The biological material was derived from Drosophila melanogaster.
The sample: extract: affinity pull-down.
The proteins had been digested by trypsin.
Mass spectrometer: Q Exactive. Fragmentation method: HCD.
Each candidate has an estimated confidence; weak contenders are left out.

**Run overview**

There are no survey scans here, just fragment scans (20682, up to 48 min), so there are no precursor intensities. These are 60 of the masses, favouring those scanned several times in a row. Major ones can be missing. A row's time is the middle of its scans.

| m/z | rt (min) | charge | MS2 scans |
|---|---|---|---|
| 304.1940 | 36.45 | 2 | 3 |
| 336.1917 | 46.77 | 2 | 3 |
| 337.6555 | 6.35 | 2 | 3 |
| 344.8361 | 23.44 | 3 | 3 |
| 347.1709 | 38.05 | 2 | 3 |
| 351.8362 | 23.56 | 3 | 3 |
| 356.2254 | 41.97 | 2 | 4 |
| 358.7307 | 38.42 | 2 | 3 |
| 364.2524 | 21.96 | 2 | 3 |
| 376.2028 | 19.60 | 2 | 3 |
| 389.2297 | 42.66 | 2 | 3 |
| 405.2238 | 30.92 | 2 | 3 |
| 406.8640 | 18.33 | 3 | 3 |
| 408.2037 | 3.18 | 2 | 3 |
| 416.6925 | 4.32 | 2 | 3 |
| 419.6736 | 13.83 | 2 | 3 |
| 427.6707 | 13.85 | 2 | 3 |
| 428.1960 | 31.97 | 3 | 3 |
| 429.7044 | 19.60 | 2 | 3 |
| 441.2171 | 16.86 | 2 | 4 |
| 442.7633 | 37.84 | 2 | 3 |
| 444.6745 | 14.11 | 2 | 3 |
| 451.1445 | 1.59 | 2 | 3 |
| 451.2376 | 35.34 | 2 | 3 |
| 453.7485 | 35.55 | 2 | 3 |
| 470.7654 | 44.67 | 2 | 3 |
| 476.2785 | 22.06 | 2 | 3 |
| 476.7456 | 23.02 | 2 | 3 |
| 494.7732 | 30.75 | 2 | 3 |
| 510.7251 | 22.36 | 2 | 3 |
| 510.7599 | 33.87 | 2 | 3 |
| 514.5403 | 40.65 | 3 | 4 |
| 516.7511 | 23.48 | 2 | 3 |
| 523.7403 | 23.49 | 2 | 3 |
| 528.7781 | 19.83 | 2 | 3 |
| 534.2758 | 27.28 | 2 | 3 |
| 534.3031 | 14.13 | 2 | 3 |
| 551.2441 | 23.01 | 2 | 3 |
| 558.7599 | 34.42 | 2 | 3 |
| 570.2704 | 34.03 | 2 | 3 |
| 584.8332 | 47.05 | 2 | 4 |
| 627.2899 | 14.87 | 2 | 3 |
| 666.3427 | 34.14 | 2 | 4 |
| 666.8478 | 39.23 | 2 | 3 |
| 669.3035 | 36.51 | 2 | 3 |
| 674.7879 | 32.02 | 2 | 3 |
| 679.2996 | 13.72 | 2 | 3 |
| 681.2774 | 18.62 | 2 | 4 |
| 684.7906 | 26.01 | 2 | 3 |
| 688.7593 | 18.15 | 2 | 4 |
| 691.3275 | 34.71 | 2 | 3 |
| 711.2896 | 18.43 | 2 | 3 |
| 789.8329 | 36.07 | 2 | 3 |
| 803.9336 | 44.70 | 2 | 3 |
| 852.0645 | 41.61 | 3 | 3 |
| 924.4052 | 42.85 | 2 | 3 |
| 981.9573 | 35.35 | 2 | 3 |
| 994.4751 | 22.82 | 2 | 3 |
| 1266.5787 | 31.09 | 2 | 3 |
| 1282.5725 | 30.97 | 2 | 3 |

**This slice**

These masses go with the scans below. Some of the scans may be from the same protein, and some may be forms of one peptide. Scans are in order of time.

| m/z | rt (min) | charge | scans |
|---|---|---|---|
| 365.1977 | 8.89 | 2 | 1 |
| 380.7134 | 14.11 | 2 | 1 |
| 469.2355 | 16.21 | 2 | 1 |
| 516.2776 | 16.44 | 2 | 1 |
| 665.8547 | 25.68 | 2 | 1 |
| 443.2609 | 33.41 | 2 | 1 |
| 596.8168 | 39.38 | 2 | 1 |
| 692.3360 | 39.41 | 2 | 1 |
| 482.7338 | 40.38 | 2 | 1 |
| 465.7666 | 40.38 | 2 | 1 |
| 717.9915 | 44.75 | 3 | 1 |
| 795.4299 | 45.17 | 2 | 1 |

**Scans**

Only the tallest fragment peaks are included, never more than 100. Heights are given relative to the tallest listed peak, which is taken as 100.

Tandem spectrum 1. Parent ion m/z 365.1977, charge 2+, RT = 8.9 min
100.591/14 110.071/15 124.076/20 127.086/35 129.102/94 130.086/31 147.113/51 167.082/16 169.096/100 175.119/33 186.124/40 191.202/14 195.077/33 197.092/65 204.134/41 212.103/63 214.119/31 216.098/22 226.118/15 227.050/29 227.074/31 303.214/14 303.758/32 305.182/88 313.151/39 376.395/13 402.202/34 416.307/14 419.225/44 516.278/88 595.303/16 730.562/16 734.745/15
Peak annotations: {"129.102": "y1-H2O", "130.086": "y1-NH3", "147.113": "y1", "186.124": "a2", "197.092": "b2-NH3", "204.134": "y2", "212.103": "NP internal", "214.119": "b2", "216.098": "NT internal", "305.182": "y3", "313.151": "PNT internal", "402.202": "y4-NH3", "419.225": "y4", "516.278": "y5"}
First choice: VNPNTGK
Est. probability: 0.99

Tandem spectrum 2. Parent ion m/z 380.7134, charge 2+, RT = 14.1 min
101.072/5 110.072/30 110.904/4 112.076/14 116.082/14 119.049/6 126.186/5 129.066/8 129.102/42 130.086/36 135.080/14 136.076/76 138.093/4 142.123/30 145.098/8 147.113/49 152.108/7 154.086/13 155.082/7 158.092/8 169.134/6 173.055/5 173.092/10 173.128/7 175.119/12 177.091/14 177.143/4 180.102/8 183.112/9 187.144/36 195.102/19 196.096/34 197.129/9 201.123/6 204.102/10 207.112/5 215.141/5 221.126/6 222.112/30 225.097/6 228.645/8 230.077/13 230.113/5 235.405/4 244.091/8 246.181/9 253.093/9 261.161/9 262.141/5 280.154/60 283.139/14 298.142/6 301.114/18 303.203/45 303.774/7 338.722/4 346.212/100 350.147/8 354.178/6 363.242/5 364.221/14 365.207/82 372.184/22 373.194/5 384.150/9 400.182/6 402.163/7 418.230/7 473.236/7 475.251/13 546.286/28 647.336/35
Peak annotations: {"129.102": "y1-H2O", "130.086": "y1-NH3", "147.113": "y1", "187.144": "a2", "197.129": "b2-H2O", "215.141": "b2", "230.077": "GDG internal", "230.113": "TAG internal", "244.091": "AGD internal", "246.181": "y2", "301.114": "AGDG internal", "303.203": "y3", "418.230": "y4", "475.251": "y5", "546.286": "y6", "647.336": "y7"}
First choice: ITAGDGVK
Est. probability: 0.99

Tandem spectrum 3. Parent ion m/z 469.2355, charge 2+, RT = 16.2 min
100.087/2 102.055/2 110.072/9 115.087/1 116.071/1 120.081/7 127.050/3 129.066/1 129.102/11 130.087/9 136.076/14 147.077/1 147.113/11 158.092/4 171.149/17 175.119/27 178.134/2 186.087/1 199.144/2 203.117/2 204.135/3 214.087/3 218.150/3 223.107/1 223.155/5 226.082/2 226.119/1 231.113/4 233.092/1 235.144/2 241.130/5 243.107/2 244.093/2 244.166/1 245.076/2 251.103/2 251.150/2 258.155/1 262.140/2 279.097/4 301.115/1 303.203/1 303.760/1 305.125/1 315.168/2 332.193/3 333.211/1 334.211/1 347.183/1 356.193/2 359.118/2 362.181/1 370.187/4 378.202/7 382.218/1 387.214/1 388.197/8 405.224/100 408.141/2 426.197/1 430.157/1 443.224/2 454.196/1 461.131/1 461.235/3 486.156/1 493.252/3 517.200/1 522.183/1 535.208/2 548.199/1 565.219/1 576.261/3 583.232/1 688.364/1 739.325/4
Peak annotations: {"102.055": "immonium E", "129.102": "y1-H2O", "130.087": "y1-NH3", "136.076": "immonium Y", "147.113": "y1", "171.149": "a2", "199.144": "b2", "218.150": "y2", "315.168": "y3-NH3", "332.193": "y3", "334.211": "a3", "359.118": "DEN internal", "408.141": "YDE internal", "430.157": "DENA internal", "443.224": "y4-H2O", "461.235": "y4", "522.183": "YDEN internal", "576.261": "y5", "739.325": "y6"}
First choice: VVYDENAK
Est. probability: 0.99

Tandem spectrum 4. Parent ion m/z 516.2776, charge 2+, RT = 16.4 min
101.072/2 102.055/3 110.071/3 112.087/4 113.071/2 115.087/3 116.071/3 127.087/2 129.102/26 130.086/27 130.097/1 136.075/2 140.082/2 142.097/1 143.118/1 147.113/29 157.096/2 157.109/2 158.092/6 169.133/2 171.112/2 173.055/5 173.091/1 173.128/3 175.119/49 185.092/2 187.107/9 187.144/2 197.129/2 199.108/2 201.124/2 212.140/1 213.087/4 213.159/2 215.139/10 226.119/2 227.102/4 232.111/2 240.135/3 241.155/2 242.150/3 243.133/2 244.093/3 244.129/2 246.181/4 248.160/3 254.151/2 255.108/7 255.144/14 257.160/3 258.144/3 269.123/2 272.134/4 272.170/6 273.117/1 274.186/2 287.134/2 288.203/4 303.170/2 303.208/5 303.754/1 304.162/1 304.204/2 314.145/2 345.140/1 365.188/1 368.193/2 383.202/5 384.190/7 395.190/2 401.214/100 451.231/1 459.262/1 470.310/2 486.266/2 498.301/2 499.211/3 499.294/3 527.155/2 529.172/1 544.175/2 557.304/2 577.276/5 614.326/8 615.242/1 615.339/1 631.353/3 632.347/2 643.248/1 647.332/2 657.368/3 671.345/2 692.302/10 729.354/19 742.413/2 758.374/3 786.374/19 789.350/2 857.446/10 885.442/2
Against scan 2, this peptide measures about 271.13 Da heavier. Recurring here: scan 2's y1, y2 and y7. Shifted by that mass: that scan's b2 to 486.266 (b4 here).
Peak annotations: {"112.087": "immonium R-NH3", "129.102": "y1-H2O", "130.086": "y1-NH3", "147.113": "y1", "244.093": "AGD internal", "246.181": "y2", "255.108": "b2-NH3", "272.134": "b2", "345.140": "TAGD internal", "368.193": "b3-NH3", "486.266": "b4", "557.304": "b5", "614.326": "b6", "647.332": "y7", "729.354": "b7", "742.413": "y8-H2O", "758.374": "a8", "786.374": "b8", "857.446": "a9", "885.442": "b9"}
First choice: DRITAGDGVK
Est. probability: 0.99

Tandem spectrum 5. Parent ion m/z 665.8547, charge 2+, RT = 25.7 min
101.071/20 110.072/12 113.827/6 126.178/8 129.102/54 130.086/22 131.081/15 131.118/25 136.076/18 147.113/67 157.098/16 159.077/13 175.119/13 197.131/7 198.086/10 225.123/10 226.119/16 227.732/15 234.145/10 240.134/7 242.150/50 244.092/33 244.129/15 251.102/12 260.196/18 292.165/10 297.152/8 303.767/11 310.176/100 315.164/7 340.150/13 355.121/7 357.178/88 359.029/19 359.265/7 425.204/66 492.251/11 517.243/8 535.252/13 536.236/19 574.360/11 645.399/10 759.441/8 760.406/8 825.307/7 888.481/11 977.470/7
Peak annotations: {"101.071": "immonium Q", "129.102": "a2", "130.086": "y1-NH3", "147.113": "y1", "157.098": "b2", "226.119": "b3-H2O", "244.129": "b3", "260.196": "y2", "297.152": "b4-H2O", "315.164": "b4", "359.265": "y3", "574.360": "y6", "645.399": "y7", "759.441": "y8", "888.481": "y9"}
First choice: VGSAQENAGGTVLK
Est. probability: 0.99

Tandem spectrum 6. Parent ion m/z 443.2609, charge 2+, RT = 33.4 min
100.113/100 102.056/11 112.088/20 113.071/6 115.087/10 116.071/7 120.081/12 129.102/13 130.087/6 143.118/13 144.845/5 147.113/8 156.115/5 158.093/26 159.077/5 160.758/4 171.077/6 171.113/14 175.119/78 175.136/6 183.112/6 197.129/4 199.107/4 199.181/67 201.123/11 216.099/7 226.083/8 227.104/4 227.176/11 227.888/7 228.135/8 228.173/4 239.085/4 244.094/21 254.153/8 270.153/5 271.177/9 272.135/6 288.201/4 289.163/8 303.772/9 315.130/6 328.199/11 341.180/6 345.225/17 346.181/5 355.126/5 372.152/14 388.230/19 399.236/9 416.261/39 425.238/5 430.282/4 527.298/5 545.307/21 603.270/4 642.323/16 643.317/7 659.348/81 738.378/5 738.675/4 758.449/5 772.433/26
Peak annotations: {"102.056": "immonium E", "112.088": "immonium R-NH3", "143.118": "GI-CO internal", "158.093": "y1-NH3", "171.113": "GI internal", "175.119": "y1", "199.181": "a2", "216.099": "NE-CO internal", "226.083": "NE-H2O internal", "227.176": "b2", "228.135": "LN internal", "244.094": "NE internal", "271.177": "y2-NH3", "288.201": "y2", "315.130": "NEA internal", "328.199": "y3-NH3", "345.225": "y3", "372.152": "NEAG internal", "399.236": "y4-NH3", "416.261": "y4", "527.298": "y5-H2O", "545.307": "y5", "642.323": "y6-NH3", "659.348": "y6", "772.433": "y7"}
First choice: LLNEAGIR
Est. probability: 0.99

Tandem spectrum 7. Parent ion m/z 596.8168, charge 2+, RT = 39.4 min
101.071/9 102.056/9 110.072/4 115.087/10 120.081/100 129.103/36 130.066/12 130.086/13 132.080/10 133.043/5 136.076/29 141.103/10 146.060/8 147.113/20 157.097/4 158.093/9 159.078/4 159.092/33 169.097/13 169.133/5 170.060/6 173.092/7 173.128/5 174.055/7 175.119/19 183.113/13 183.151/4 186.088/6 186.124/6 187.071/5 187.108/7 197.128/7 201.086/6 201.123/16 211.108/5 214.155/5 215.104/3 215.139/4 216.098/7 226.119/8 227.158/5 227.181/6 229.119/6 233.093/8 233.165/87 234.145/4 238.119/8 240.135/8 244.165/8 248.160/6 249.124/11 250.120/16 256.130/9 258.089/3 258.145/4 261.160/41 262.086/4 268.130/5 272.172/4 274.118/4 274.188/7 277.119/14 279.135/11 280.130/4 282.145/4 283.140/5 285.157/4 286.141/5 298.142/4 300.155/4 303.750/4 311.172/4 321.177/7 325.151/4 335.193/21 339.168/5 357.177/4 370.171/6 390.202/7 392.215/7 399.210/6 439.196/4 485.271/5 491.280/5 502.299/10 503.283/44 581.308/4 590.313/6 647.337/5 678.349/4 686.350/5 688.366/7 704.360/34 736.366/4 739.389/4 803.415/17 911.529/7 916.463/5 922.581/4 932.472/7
Peak annotations: {"102.056": "immonium E", "120.081": "immonium F", "129.103": "y1-H2O", "130.086": "y1-NH3", "147.113": "y1", "233.165": "a2", "238.119": "SPA-H2O internal", "248.160": "y2", "256.130": "SPA internal", "261.160": "b2", "268.130": "EVG-H2O internal", "286.141": "EVG internal", "335.193": "y3", "357.177": "PAST internal", "390.202": "b3", "485.271": "y5-H2O", "503.283": "y5", "590.313": "y6", "647.337": "y7", "686.350": "y8-H2O", "704.360": "y8", "803.415": "y9", "932.472": "y10"}
First choice: LFEVGGSPASTK
Est. probability: 0.99

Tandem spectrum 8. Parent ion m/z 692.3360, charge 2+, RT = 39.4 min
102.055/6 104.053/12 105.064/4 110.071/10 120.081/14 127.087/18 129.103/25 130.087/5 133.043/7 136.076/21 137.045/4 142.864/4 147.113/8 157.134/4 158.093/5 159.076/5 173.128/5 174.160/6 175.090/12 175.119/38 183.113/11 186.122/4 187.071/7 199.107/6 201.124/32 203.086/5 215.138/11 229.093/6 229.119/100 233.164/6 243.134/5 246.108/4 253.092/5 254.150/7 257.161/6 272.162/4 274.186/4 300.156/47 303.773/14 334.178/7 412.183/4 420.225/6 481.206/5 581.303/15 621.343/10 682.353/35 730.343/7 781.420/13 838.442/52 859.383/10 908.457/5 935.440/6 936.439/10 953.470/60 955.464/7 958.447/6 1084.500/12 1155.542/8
Peak annotations: {"104.053": "immonium M", "136.076": "immonium Y", "158.093": "y1-NH3", "159.076": "TG internal", "175.090": "AM-CO internal", "175.119": "y1", "187.071": "DA internal", "201.124": "a2", "203.086": "AM internal", "229.119": "b2", "246.108": "TGS internal", "257.161": "y2-NH3", "272.162": "a3", "274.186": "y2", "300.156": "b3", "420.225": "y3-NH3", "581.303": "y5", "682.353": "y6", "781.420": "y7", "838.442": "y8", "936.439": "y9-NH3", "953.470": "y9", "1084.500": "y10", "1155.542": "y11"}
First choice: IDAMN[Deamidated]GVTGSYVR
Est. probability: 0.99

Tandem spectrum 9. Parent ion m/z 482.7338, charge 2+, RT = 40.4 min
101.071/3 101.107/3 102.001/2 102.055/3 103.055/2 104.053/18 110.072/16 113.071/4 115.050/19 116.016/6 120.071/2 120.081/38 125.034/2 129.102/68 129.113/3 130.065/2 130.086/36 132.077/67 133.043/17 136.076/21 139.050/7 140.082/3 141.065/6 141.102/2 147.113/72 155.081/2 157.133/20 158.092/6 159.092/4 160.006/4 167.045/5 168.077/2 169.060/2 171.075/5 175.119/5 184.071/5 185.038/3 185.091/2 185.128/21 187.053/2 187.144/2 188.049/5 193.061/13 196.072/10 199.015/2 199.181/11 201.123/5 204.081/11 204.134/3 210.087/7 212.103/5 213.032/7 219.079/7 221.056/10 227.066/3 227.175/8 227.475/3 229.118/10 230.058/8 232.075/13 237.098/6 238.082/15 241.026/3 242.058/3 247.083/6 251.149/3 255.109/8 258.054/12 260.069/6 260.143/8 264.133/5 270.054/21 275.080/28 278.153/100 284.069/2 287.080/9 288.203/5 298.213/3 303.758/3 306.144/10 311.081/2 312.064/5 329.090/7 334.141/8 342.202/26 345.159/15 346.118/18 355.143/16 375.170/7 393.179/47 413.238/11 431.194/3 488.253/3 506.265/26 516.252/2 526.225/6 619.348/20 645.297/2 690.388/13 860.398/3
Peak annotations: {"101.107": "immonium K", "104.053": "immonium M", "129.102": "y1-H2O", "130.086": "y1-NH3", "133.043": "immonium C(cam)", "147.113": "y1", "247.083": "a2", "258.054": "b2-NH3", "260.143": "y2-H2O", "275.080": "b2", "278.153": "y2", "298.213": "ALI internal", "329.090": "b3-NH3", "342.202": "LID internal", "345.159": "C[Carbamidomethyl]AL internal", "346.118": "b3", "375.170": "y3-H2O", "393.179": "y3", "413.238": "ALID internal", "488.253": "y4-H2O", "506.265": "y4", "619.348": "y5", "690.388": "y6"}
First choice: NC[Carbamidomethyl]ALIDMK
Est. probability: 0.99

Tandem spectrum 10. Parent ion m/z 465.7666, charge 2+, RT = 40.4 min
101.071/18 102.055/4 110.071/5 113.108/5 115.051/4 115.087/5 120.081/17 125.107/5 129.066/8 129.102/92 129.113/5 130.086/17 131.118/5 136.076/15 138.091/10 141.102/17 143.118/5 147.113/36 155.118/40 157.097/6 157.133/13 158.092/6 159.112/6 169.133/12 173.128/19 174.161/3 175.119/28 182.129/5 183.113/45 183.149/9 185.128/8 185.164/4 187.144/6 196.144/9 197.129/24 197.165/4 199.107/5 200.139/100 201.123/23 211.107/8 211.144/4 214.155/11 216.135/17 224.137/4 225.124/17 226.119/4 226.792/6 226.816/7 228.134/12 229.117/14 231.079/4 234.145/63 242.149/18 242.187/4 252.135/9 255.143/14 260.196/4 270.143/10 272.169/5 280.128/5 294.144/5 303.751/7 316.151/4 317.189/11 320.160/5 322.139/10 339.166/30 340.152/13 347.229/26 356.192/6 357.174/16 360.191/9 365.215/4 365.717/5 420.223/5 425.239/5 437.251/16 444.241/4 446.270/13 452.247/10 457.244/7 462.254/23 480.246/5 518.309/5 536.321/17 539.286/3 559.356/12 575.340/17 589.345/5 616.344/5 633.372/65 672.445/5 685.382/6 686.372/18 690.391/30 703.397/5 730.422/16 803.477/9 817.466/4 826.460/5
Peak annotations: {"101.071": "immonium Q", "129.102": "y1-H2O", "130.086": "y1-NH3", "147.113": "y1", "200.139": "a2", "211.107": "b2-NH3", "216.135": "y2-H2O", "228.134": "b2", "234.145": "y2", "316.151": "DIS internal", "339.166": "b3-NH3", "347.229": "y3", "356.192": "b3", "357.174": "QID internal", "444.241": "y4-H2O", "452.247": "b4-NH3", "462.254": "y4", "575.340": "y5", "685.382": "y6-H2O", "686.372": "y6-NH3", "703.397": "y6"}
First choice: NLQIDISK
Est. probability: 0.99

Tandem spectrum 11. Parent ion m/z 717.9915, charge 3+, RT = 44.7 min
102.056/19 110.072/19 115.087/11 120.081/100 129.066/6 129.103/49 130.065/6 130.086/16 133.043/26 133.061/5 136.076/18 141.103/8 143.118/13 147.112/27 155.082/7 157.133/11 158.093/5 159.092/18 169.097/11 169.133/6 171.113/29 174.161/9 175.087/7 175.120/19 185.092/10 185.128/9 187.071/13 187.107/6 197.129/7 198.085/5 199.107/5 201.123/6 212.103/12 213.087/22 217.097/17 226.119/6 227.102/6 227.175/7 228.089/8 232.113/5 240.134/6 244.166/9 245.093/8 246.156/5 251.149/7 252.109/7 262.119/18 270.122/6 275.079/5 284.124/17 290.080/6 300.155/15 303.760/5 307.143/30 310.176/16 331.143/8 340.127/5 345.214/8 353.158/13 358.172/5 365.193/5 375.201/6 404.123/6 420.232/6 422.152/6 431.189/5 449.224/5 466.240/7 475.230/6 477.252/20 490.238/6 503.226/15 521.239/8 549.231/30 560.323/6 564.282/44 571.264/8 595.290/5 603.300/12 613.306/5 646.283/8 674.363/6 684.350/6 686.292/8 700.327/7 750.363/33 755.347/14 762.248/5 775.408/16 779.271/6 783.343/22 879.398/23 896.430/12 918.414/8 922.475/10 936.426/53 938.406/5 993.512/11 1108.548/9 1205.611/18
Peak annotations: {"102.056": "immonium E", "110.072": "immonium H", "120.081": "immonium F", "129.103": "y1-H2O", "130.086": "y1-NH3", "133.043": "immonium C(cam)", "136.076": "immonium Y", "147.112": "y1", "212.103": "GGP internal", "226.119": "GPA internal", "245.093": "b2-NH3", "262.119": "b2", "284.124": "APD internal", "310.176": "y2", "353.158": "TNH internal", "365.193": "NHI internal", "404.123": "NC[Carbamidomethyl]E internal", "422.152": "b3", "431.189": "PDAF internal", "466.240": "TNHI internal", "560.323": "y4", "603.300": "y10++", "646.283": "PDAFTN internal", "674.363": "y5", "762.248": "b7-NH3", "775.408": "y6", "779.271": "b7", "922.475": "y7", "993.512": "y8", "1108.548": "y9", "1205.611": "y10"}
First choice: FNC[Carbamidomethyl]ENGGPAPDAFTNHIYK
Est. probability: 0.99

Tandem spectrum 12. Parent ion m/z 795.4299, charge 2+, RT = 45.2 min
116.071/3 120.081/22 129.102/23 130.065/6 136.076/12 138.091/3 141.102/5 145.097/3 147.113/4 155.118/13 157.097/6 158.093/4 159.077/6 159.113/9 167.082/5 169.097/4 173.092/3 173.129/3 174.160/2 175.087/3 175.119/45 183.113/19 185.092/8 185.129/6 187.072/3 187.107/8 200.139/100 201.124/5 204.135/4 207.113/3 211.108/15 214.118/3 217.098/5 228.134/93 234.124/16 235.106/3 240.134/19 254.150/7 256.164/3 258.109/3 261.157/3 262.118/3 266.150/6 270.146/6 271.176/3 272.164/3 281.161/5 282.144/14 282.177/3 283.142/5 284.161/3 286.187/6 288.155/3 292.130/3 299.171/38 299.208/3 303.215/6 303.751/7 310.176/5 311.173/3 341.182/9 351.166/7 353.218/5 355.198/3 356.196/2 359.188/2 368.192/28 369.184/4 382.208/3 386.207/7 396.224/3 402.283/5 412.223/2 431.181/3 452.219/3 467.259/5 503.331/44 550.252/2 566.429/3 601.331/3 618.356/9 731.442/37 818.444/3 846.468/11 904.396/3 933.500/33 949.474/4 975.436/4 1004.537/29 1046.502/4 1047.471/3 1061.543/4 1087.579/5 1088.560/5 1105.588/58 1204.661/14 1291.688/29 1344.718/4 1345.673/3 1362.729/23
Peak annotations: {"145.097": "TA-CO internal", "158.093": "y1-NH3", "159.077": "AS internal", "159.113": "SV-CO internal", "169.097": "SV-H2O internal", "173.092": "TA internal", "173.129": "VT-CO internal", "175.119": "y1", "183.113": "VT-H2O internal", "185.129": "LA internal", "187.107": "SV internal", "200.139": "a2", "201.124": "VT internal", "211.108": "b2-NH3", "228.134": "b2", "270.146": "SVT-H2O internal", "271.176": "a3", "281.161": "b3-H2O", "282.144": "b3-NH3", "286.187": "y2-NH3", "288.155": "SVT internal", "299.171": "b3", "303.215": "y2", "368.192": "b4-H2O", "386.207": "b4", "402.283": "y3", "431.181": "SDLD internal", "467.259": "y8++", "503.331": "y4", "601.331": "y5-NH3", "618.356": "y5", "731.442": "y6", "846.468": "y7", "933.500": "y8", "1004.537": "y9", "1087.579": "y10-H2O", "1088.560": "y10-NH3", "1105.588": "y10", "1204.661": "y11", "1291.688": "y12", "1344.718": "y13-H2O", "1362.729": "y13"}
First choice: NLASVTASDLDTVKR
Est. probability: 0.99

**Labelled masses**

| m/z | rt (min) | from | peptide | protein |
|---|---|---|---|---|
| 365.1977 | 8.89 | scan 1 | VNPNTGK | regucalcin-RD |
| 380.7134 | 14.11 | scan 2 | ITAGDGVK | Paics |
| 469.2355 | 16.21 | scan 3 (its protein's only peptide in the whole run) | VVYDENAK | LD45181p (Q9VFD1) (rests on one peptide) |
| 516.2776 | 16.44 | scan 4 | DRITAGDGVK | Paics |
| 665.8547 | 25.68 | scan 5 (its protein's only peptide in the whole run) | VGSAQENAGGTVLK | trypsin (Q4V679) (rests on one peptide) |
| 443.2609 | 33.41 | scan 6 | LLNEAGIR | Paics |
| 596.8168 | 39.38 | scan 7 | LFEVGGSPASTK | Pp2B-14D |
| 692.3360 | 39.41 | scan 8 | IDAMN[Deamidated]GVTGSYVR | Pgm1 |
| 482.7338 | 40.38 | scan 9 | NC[Carbamidomethyl]ALIDMK | Paics |
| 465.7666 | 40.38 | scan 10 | NLQIDISK | Pgm1 |
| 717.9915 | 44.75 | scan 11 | FNC[Carbamidomethyl]ENGGPAPDAFTNHIYK | Pgm1 |
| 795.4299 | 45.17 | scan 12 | NLASVTASDLDTVKR | Paics |

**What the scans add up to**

- Scans 2, 4, 6, 9 and 12: 5 peptides of Bifunctional phosphoribosylaminoimidazole carboxylase/phosphoribosylaminoimidazole succinocarboxamide synthetase (Paics, Q9I7S8). These scans cover residues 42-51, 72-79, 189-196 and 237-251 of its 429 residues.
- Scans 8, 10 and 11: 3 peptides of Phosphoglucomutase 1 (Pgm1, Q9VUY9). These scans cover residues 130-148, 161-168 and 222-234 of its 560 residues.